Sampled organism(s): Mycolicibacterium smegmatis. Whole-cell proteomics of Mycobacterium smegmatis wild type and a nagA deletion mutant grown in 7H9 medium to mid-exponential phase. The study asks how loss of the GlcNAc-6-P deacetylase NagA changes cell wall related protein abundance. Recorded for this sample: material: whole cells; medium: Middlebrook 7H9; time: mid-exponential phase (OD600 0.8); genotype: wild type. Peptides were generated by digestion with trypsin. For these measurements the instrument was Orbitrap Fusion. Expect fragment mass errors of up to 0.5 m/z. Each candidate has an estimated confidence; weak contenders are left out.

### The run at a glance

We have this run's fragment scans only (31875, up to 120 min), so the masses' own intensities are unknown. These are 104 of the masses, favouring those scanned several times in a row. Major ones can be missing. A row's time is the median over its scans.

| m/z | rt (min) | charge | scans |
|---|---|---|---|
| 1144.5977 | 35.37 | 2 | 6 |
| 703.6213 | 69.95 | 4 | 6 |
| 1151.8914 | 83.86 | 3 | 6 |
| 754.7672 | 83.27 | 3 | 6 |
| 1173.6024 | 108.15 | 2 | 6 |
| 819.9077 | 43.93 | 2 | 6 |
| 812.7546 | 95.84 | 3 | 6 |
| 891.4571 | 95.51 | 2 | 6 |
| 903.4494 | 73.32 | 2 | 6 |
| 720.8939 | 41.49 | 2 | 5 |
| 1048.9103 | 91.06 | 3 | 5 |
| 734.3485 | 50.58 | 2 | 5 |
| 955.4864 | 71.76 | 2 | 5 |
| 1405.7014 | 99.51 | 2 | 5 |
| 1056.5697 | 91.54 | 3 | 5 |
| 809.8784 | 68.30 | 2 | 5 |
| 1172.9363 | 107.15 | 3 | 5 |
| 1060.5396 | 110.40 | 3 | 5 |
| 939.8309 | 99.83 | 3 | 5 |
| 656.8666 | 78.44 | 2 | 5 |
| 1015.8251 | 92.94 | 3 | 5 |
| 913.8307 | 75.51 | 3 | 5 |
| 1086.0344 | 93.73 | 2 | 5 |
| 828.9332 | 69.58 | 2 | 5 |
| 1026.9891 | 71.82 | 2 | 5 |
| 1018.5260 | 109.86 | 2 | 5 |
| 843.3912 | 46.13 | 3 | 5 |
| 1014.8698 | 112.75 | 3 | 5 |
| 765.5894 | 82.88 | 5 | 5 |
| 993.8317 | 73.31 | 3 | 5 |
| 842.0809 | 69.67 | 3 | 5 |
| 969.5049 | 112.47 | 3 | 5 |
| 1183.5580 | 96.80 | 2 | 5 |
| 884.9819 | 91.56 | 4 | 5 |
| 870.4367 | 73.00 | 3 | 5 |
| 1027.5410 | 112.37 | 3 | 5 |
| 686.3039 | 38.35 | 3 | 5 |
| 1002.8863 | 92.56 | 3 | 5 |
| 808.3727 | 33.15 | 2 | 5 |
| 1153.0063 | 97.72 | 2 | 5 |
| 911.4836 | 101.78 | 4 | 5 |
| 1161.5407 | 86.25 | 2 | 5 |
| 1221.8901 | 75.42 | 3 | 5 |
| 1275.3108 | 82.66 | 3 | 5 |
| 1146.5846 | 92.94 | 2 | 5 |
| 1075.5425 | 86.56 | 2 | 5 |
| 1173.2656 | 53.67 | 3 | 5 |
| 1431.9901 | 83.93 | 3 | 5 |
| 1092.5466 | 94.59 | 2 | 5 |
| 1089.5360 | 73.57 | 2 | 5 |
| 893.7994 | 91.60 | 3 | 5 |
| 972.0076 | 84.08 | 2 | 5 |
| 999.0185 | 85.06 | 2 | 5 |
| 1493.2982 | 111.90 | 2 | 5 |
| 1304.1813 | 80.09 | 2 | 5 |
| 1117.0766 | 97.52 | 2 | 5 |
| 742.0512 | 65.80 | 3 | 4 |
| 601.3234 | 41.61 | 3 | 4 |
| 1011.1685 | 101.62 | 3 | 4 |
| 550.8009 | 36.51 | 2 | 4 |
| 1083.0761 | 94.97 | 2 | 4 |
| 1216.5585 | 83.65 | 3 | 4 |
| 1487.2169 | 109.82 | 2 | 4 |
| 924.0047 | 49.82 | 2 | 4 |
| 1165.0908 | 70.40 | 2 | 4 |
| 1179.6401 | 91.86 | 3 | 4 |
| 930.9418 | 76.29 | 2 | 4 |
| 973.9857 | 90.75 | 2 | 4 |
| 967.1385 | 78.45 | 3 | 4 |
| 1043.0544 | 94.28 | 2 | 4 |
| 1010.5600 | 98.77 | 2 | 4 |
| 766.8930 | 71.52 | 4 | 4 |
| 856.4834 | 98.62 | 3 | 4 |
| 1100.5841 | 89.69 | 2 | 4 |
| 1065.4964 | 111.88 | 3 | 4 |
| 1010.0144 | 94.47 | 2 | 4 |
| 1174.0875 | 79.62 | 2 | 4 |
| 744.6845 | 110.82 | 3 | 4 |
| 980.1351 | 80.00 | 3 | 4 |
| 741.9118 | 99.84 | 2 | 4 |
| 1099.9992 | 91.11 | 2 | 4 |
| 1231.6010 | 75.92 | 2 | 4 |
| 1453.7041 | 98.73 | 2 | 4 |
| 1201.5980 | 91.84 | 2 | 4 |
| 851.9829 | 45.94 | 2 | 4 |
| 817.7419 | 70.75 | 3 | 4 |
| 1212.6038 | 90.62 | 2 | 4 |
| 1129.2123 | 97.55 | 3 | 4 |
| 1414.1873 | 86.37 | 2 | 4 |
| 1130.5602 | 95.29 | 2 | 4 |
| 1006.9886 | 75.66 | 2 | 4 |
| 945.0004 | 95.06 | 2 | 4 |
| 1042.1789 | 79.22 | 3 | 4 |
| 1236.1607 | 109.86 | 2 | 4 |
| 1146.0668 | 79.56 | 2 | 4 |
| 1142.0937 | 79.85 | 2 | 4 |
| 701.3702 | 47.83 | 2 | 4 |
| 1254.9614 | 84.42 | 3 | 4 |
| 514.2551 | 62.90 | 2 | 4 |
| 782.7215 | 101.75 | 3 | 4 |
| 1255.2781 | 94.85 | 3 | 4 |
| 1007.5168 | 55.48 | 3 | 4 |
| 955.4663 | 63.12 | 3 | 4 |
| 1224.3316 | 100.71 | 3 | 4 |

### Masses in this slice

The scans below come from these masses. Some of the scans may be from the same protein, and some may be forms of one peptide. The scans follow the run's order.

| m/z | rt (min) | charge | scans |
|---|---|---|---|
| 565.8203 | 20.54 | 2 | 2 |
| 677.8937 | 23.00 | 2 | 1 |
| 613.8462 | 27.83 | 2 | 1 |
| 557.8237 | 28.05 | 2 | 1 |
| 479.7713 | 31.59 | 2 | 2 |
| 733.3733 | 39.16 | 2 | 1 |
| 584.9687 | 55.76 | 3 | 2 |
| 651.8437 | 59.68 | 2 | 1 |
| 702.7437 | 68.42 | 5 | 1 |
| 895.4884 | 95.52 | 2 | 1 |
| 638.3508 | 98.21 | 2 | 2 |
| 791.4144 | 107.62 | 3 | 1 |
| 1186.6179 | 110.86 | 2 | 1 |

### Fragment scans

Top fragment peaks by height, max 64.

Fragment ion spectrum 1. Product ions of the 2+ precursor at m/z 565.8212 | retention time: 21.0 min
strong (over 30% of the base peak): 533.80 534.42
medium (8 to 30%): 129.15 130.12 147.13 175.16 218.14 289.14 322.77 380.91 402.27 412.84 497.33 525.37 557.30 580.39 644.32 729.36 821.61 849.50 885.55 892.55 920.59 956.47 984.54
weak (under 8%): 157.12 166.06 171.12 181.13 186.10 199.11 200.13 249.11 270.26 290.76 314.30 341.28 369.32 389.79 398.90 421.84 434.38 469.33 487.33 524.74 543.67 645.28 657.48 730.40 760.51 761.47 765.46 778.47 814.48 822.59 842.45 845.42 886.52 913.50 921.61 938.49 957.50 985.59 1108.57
Match: RLVQM[Oxidation]PTAAK, probability 99%
From: Putative aminotransferase MSMEG_6286/MSMEI_6121 (MSMEG_6286, A0R5R7)
Interpreted peaks:
| m/z | ion |
|---|---|
| 129.15 | a1 or y1-H2O |
| 147.13 | y1 |
| 200.13 | y2-H2O |
| 218.14 | y2 |
| 270.26 | b2 |
| 289.14 | y3 |
| 322.77 | b5++ |
| 341.28 | a3 |
| 369.32 | b3 |
| 487.33 | y5 |
| 497.33 | b4 |
| 644.32 | b5 |
| 645.28 | b5 isotope |
| 814.48 | a7 |
| 842.45 | b7 |
| 913.50 | b8 |
| 956.47 | y9-H2O or a9 |
| 984.54 | b9 |
| 985.59 | b9 isotope |

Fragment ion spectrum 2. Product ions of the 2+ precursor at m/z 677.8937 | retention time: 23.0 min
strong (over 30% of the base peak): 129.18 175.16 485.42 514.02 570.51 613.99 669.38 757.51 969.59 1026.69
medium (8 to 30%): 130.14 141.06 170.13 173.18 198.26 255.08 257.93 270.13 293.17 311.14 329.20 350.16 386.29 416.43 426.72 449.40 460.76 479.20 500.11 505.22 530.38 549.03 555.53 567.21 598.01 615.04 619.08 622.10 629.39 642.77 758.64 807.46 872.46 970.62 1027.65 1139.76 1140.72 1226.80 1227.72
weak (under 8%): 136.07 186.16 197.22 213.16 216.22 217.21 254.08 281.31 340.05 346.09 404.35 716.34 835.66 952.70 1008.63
Match: KSIGPDKVNQLR, probability 99%
From: Putative aminotransferase MSMEG_6286/MSMEI_6121 (MSMEG_6286, A0R5R7)
Interpreted peaks:
| m/z | ion |
|---|---|
| 175.16 | y1 |
| 198.26 | b2-H2O |
| 216.22 | b2 |
| 270.13 | y2-H2O |
| 329.20 | b3 |
| 386.29 | b4 |
| 416.43 | y3 |
| 485.42 | y8++ |
| 514.02 | y9++ |
| 530.38 | y4 |
| 570.51 | y10++ |
| 613.99 | y11++ |
| 629.39 | y5 |
| 669.38 | parent-H2O++ |
| 757.51 | y6 |
| 758.64 | y6 isotope |
| 807.46 | b8-H2O |
| 872.46 | y7 |
| 952.70 | y8-NH3 |
| 969.59 | y8 |
| 970.62 | y8 isotope |
| 1008.63 | y9-H2O |
| 1026.69 | y9 |
| 1027.65 | y9 isotope |
| 1139.76 | y10 |
| 1140.72 | y10 isotope |
| 1226.80 | y11 |
| 1227.72 | y11 isotope |

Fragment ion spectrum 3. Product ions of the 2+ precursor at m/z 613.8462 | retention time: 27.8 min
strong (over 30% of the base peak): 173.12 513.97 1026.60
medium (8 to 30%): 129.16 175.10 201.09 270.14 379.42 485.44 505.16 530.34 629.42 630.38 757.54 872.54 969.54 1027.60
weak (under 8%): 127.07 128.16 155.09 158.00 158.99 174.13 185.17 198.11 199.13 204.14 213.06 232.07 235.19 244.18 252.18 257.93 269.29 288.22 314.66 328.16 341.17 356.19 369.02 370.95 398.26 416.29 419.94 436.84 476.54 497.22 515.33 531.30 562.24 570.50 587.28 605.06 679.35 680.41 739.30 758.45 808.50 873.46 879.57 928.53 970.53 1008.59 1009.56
Against scan 2, the neutral mass is about 128.10 Da lighter. The peaks in common include scan 2's y4, y5, y6, y7, y8, y8++, y9 and y9++. Moved by the same mass: that scan's b3 to 201.09 (b2 here).
Match: SIGPDKVNQLR, probability 99%
From: Putative aminotransferase MSMEG_6286/MSMEI_6121 (MSMEG_6286, A0R5R7)
Interpreted peaks:
| m/z | ion |
|---|---|
| 173.12 | a2 |
| 175.10 | y1 |
| 201.09 | b2 |
| 270.14 | y2-H2O |
| 288.22 | y2 |
| 379.42 | y6++ |
| 398.26 | y3-H2O |
| 416.29 | y3 |
| 436.84 | y7++ |
| 485.44 | y8++ |
| 513.97 | y9++ |
| 530.34 | y4 |
| 531.30 | y4 isotope |
| 605.06 | parent-H2O++ |
| 629.42 | y5 |
| 630.38 | y5 isotope |
| 679.35 | b7-H2O |
| 757.54 | y6 |
| 758.45 | y6 isotope |
| 872.54 | y7 |
| 873.46 | y7 isotope |
| 969.54 | y8 |
| 970.53 | y8 isotope |
| 1008.59 | y9-H2O |
| 1009.56 | y9-NH3 |
| 1026.60 | y9 |
| 1027.60 | y9 isotope |

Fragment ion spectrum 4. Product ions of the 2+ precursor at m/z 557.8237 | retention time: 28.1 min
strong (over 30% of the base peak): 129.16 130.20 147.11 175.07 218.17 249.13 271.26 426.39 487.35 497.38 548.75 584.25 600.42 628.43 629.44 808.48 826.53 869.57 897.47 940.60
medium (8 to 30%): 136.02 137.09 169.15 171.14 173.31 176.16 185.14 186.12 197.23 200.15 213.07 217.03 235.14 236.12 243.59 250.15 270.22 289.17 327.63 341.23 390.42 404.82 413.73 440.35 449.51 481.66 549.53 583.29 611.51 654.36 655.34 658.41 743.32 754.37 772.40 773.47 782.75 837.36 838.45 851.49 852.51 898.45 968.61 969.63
Against scan 1, this peptide measures about 15.99 Da lighter. Recurring here: scan 1's b2, b4, y1, y2, y3 and y5. Shifted by that mass: that scan's b5 to 628.43, b7 to 826.53, b8 to 897.47, b9 to 968.61.
Match: RLVQMPTAAK, probability 99%
From: Putative aminotransferase MSMEG_6286/MSMEI_6121 (MSMEG_6286, A0R5R7)
Interpreted peaks:
| m/z | ion |
|---|---|
| 129.16 | a1 or y1-H2O |
| 147.11 | y1 |
| 200.15 | y2-H2O |
| 218.17 | y2 |
| 270.22 | b2 |
| 271.26 | y3-H2O |
| 289.17 | y3 |
| 341.23 | a3 |
| 390.42 | y4 |
| 487.35 | y5 |
| 497.38 | b4 |
| 548.75 | parent-H2O++ |
| 628.43 | b5 |
| 629.44 | b5 isotope |
| 808.48 | b7-H2O |
| 826.53 | b7 |
| 897.47 | b8 |
| 898.45 | b8 isotope |
| 968.61 | b9 |
| 969.63 | b9 isotope |

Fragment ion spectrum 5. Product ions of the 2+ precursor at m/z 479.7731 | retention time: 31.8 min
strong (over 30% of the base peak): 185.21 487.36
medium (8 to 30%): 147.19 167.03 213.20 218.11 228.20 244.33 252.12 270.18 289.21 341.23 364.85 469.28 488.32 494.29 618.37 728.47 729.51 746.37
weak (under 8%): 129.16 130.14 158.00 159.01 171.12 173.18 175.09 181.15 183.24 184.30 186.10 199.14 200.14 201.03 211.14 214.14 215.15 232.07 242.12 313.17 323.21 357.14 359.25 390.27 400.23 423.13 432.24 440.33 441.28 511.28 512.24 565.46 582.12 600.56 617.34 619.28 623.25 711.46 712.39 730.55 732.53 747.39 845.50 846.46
Compared with scan 4, this peptide measures about 156.10 Da lighter. Recurring here: scan 4's y1, y2, y3, y4 and y5. Shifted by that mass: scan 4's b4 to 341.23 (b3 here).
Match: LVQMPTAAK, probability 99%
From: Putative aminotransferase MSMEG_6286/MSMEI_6121 (MSMEG_6286, A0R5R7)
Interpreted peaks:
| m/z | ion |
|---|---|
| 129.16 | y1-H2O |
| 147.19 | y1 |
| 185.21 | a2 |
| 213.20 | b2 |
| 218.11 | y2 |
| 244.33 | y5++ |
| 289.21 | y3 |
| 313.17 | a3 |
| 323.21 | b3-H2O |
| 341.23 | b3 |
| 364.85 | y7-H2O++ |
| 390.27 | y4 |
| 469.28 | y5-H2O |
| 487.36 | y5 |
| 488.32 | y5 isotope |
| 618.37 | y6 |
| 619.28 | y6 isotope |
| 728.47 | y7-H2O |
| 746.37 | y7 |
| 747.39 | y7 isotope |
| 845.50 | y8 |
| 846.46 | y8 isotope |

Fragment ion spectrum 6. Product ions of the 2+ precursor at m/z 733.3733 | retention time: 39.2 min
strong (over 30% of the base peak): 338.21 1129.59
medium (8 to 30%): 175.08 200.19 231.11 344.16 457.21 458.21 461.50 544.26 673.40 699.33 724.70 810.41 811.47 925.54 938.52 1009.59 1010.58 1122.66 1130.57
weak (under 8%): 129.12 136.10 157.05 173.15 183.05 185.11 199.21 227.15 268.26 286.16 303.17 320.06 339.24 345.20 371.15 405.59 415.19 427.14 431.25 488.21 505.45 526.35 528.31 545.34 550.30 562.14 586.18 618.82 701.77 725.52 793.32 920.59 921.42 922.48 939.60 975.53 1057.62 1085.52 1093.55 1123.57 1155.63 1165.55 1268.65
Match: DDLLAQHELQQR, probability 99%
From: Putative aminotransferase MSMEG_6286/MSMEI_6121 (MSMEG_6286, A0R5R7)
Interpreted peaks:
| m/z | ion |
|---|---|
| 157.05 | y1-H2O |
| 175.08 | y1 |
| 231.11 | b2 |
| 286.16 | y2-NH3 |
| 303.17 | y2 |
| 344.16 | b3 |
| 431.25 | y3 |
| 457.21 | b4 |
| 505.45 | y8++ |
| 526.35 | y4-H2O |
| 528.31 | b5 |
| 544.26 | y4 |
| 673.40 | y5 |
| 724.70 | parent-H2O++ |
| 810.41 | y6 |
| 811.47 | y6 isotope |
| 921.42 | y7-NH3 |
| 922.48 | b8 |
| 938.52 | y7 |
| 939.60 | y7 isotope |
| 1009.59 | y8 |
| 1010.58 | y8 isotope |
| 1122.66 | y9 |
| 1123.57 | y9 isotope |

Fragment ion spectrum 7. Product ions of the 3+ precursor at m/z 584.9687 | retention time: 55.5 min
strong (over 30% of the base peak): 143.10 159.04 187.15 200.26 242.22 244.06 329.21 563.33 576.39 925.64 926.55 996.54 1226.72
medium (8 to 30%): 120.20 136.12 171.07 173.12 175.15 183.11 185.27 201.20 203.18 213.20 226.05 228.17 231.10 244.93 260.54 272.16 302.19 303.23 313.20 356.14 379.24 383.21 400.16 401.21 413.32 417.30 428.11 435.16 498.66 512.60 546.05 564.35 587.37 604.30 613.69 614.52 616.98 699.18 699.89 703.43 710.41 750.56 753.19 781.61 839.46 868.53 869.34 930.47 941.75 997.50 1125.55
Match: DAGIAVTEAGSAFPYRK, probability 99%
From: Putative aminotransferase MSMEG_6286/MSMEI_6121 (MSMEG_6286, A0R5R7)
Interpreted peaks:
| m/z | ion |
|---|---|
| 120.20 | immonium F |
| 136.12 | immonium Y |
| 159.04 | a2 |
| 187.15 | b2 |
| 226.05 | b3-H2O |
| 244.06 | b3 |
| 303.23 | y2 |
| 329.21 | a4 |
| 379.24 | b8++ |
| 428.11 | b5 |
| 563.33 | y4 |
| 564.35 | y4 isotope |
| 613.69 | y11++ |
| 699.18 | y13++ |
| 710.41 | y5 |
| 868.53 | y7 |
| 925.64 | y8 |
| 926.55 | y8 isotope |
| 996.54 | y9 |
| 997.50 | y9 isotope |
| 1125.55 | y10 |
| 1226.72 | y11 |

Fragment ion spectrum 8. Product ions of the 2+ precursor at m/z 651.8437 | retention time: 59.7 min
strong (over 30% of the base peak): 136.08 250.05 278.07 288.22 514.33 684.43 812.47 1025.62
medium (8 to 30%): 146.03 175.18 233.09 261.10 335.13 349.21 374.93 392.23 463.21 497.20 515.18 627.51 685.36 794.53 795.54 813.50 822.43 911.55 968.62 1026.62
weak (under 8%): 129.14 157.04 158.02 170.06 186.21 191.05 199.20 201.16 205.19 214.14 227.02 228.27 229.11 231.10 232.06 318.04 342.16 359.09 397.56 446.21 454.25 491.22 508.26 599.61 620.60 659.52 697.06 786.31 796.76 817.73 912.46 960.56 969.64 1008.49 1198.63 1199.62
Match: NYGGVQGLPELR, probability 99%
From: Putative aminotransferase MSMEG_6286/MSMEI_6121 (MSMEG_6286, A0R5R7)
Interpreted peaks:
| m/z | ion |
|---|---|
| 136.08 | immonium Y |
| 157.04 | y1-H2O |
| 158.02 | y1-NH3 |
| 175.18 | y1 |
| 250.05 | a2 |
| 261.10 | b2-NH3 |
| 278.07 | b2 |
| 288.22 | y2 |
| 318.04 | b3-NH3 |
| 335.13 | b3 |
| 392.23 | b4 |
| 463.21 | a5 |
| 491.22 | b5 |
| 497.20 | y4-NH3 |
| 514.33 | y4 |
| 515.18 | y4 isotope |
| 627.51 | y5 |
| 684.43 | y6 |
| 685.36 | y6 isotope |
| 794.53 | y7-H2O |
| 795.54 | y7-NH3 |
| 812.47 | y7 |
| 813.50 | y7 isotope |
| 911.55 | y8 |
| 912.46 | y8 isotope |
| 968.62 | y9 |
| 969.64 | y9 isotope |
| 1008.49 | y10-NH3 |
| 1025.62 | y10 |
| 1026.62 | y10 isotope |

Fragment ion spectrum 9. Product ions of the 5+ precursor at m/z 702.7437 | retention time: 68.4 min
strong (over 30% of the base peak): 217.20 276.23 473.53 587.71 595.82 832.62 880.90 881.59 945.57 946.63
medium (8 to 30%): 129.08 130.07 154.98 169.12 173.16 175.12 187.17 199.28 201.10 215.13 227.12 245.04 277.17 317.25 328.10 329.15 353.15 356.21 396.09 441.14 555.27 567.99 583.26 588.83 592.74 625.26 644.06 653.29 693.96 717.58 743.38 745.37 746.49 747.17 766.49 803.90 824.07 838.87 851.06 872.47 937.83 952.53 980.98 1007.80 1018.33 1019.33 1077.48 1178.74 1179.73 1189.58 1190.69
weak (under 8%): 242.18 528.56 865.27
Match: GKPSPEQLDLSNGLLSLPGDGADAYRDGHGTDTR, probability 90%
From: Putative aminotransferase MSMEG_6286/MSMEI_6121 (MSMEG_6286, A0R5R7)
Interpreted peaks:
| m/z | ion |
|---|---|
| 169.12 | b2-NH3 |
| 175.12 | y1 |
| 276.23 | y2 |
| 353.15 | b4-NH3 |
| 587.71 | y17+++ |
| 743.38 | y7 |
| 803.90 | y15++ |
| 832.62 | y16++ |
| 880.90 | y17++ |
| 937.83 | y18++ |
| 952.53 | b9 or b19++ |
| 980.98 | y19++ |

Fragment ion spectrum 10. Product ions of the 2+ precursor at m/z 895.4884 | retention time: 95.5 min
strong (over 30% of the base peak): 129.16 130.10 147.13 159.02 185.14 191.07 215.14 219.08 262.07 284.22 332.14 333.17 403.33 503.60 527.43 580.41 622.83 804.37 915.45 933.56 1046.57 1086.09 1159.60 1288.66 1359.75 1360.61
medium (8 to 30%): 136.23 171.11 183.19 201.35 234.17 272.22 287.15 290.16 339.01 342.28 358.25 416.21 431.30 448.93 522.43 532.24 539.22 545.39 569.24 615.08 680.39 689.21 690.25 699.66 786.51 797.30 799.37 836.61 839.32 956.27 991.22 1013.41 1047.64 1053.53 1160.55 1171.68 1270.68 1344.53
Match: FALVAEILEDRLGESK, probability 99%
From: Putative aminotransferase MSMEG_6286/MSMEI_6121 (MSMEG_6286, A0R5R7)
Interpreted peaks:
| m/z | ion |
|---|---|
| 129.16 | y1-H2O |
| 147.13 | y1 |
| 191.07 | a2 |
| 219.08 | b2 |
| 234.17 | y2 |
| 332.14 | b3 |
| 431.30 | b4 |
| 580.41 | y10++ |
| 680.39 | y12++ |
| 786.51 | y14++ |
| 804.37 | y7 |
| 933.56 | y8 |
| 1046.57 | y9 |
| 1047.64 | y9 isotope |
| 1159.60 | y10 |
| 1160.55 | y10 isotope |
| 1270.68 | y11-H2O |
| 1288.66 | y11 |
| 1359.75 | y12 |
| 1360.61 | y12 isotope |

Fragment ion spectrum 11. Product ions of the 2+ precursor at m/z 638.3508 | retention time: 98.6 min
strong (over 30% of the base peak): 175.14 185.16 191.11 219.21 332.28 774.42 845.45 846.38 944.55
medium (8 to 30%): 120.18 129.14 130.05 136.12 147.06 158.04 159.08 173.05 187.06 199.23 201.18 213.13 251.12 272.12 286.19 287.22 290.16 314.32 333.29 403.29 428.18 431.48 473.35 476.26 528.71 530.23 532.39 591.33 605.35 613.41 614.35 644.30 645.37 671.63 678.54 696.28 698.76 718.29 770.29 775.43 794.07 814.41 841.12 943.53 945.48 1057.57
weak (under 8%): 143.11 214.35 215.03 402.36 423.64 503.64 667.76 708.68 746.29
Compared with scan 10, this peptide measures about 514.28 Da lighter. The peaks in common include scan 10's b2 and b3. Moved by the same mass: that scan's y7 to 290.16 (y2 here), y9 to 532.39 (y4 here), y10 to 645.37 (y5 here), y11 to 774.42 (y6 here), y12 to 845.45 (y7 here).
Match: FALVAEILEDR, probability 99%
From: Putative aminotransferase MSMEG_6286/MSMEI_6121 (MSMEG_6286, A0R5R7)
Interpreted peaks:
| m/z | ion |
|---|---|
| 175.14 | y1 |
| 191.11 | a2 |
| 201.18 | b2-H2O |
| 219.21 | b2 |
| 272.12 | y2-H2O |
| 290.16 | y2 |
| 314.32 | y5-H2O++ or b3-H2O |
| 332.28 | b3 |
| 403.29 | a4 |
| 423.64 | y7++ |
| 532.39 | y4 |
| 613.41 | b6-H2O |
| 645.37 | y5 |
| 774.42 | y6 |
| 775.43 | y6 isotope |
| 845.45 | y7 |
| 846.38 | y7 isotope |
| 944.55 | y8 |
| 945.48 | y8 isotope |
| 1057.57 | y9 |

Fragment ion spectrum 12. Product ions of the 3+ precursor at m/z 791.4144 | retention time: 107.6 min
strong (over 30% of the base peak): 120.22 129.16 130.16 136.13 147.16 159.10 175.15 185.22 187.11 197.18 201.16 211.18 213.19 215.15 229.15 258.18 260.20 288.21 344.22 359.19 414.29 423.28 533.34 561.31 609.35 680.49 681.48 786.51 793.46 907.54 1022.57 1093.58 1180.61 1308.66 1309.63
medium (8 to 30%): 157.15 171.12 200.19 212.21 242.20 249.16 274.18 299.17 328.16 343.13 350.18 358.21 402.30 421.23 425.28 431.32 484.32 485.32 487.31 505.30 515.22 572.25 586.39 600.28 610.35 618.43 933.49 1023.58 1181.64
Match: ITFAGAGVSFLGASADNIAWYLK, probability 99%
From: Putative aminotransferase MSMEG_6286/MSMEI_6121 (MSMEG_6286, A0R5R7)
Interpreted peaks:
| m/z | ion |
|---|---|
| 120.22 | immonium F |
| 129.16 | y1-H2O |
| 136.13 | immonium Y |
| 147.16 | y1 |
| 159.10 | immonium W |
| 187.11 | a2 |
| 197.18 | b2-H2O |
| 215.15 | b2 |
| 242.20 | y2-H2O |
| 260.20 | y2 |
| 344.22 | b3-H2O |
| 423.28 | y3 |
| 561.31 | b6 or b12++ |
| 600.28 | b7-H2O |
| 609.35 | y4 |
| 610.35 | y4 isotope |
| 618.43 | b7 |
| 680.49 | y5 |
| 681.48 | y5 isotope |
| 793.46 | y6 |
| 907.54 | y7 |
| 1022.57 | y8 |
| 1023.58 | y8 isotope |
| 1093.58 | y9 |
| 1180.61 | y10 |
| 1181.64 | y10 isotope |
| 1308.66 | y12 |
| 1309.63 | y12 isotope |

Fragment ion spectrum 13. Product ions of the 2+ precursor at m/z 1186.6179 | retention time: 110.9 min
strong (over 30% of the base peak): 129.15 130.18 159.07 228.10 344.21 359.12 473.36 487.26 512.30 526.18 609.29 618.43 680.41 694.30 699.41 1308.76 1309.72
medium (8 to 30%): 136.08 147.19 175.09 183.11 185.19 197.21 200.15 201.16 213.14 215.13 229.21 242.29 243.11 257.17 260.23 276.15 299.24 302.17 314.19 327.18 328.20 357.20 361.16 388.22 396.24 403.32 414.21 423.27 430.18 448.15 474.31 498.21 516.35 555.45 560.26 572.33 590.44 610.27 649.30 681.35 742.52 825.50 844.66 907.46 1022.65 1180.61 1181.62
The same neutral mass as scan 12, in a different charge state, but 3 min later. The peaks in common include scan 12's y2, y3, y4, y5, y7, y8, y10 and y12.
Match: ITFAGAGVSFLGASADNIAWYLK, probability 99%
From: Putative aminotransferase MSMEG_6286/MSMEI_6121 (MSMEG_6286, A0R5R7)
Interpreted peaks:
| m/z | ion |
|---|---|
| 129.15 | y1-H2O |
| 136.08 | immonium Y |
| 147.19 | y1 |
| 159.07 | immonium W |
| 197.21 | b2-H2O |
| 215.13 | b2 |
| 242.29 | y2-H2O |
| 243.11 | y2-NH3 |
| 260.23 | y2 |
| 344.21 | b3-H2O |
| 423.27 | y3 |
| 590.44 | a7 |
| 609.29 | y4 |
| 618.43 | b7 |
| 680.41 | y5 |
| 681.35 | y5 isotope |
| 699.41 | b8-H2O |
| 907.46 | y7 |
| 1022.65 | y8 |
| 1180.61 | y10 |
| 1181.62 | y10 isotope |
| 1308.76 | y12 |

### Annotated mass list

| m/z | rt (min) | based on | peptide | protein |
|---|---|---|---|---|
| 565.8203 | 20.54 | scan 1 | RLVQM[Oxidation]PTAAK | MSMEG_6286 |
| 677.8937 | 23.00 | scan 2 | KSIGPDKVNQLR | MSMEG_6286 |
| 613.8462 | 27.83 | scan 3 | SIGPDKVNQLR | MSMEG_6286 |
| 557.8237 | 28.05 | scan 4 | RLVQMPTAAK | MSMEG_6286 |
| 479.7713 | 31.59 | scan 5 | LVQMPTAAK | MSMEG_6286 |
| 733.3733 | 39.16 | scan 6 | DDLLAQHELQQR | MSMEG_6286 |
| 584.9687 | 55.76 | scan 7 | DAGIAVTEAGSAFPYRK | MSMEG_6286 |
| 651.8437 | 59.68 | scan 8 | NYGGVQGLPELR | MSMEG_6286 |
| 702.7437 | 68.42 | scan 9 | GKPSPEQLDLSNGLLSLPGDGADAYRDGHGTDTR | MSMEG_6286 |
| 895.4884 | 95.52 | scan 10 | FALVAEILEDRLGESK | MSMEG_6286 |
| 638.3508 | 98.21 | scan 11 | FALVAEILEDR | MSMEG_6286 |
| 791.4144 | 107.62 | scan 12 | ITFAGAGVSFLGASADNIAWYLK | MSMEG_6286 |
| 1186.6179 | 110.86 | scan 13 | ITFAGAGVSFLGASADNIAWYLK | MSMEG_6286 |

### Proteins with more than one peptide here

- Scans 1, 2, 3, 4, 5, 6, 7, 8, 9, 10, 11, 12 and 13: 11 peptides of Putative aminotransferase MSMEG_6286/MSMEI_6121 (MSMEG_6286, A0R5R7). These scans cover residues 9-20, 37-82, 204-213, 260-282, 287-298, 324-339 and 370-386 of its 428 residues.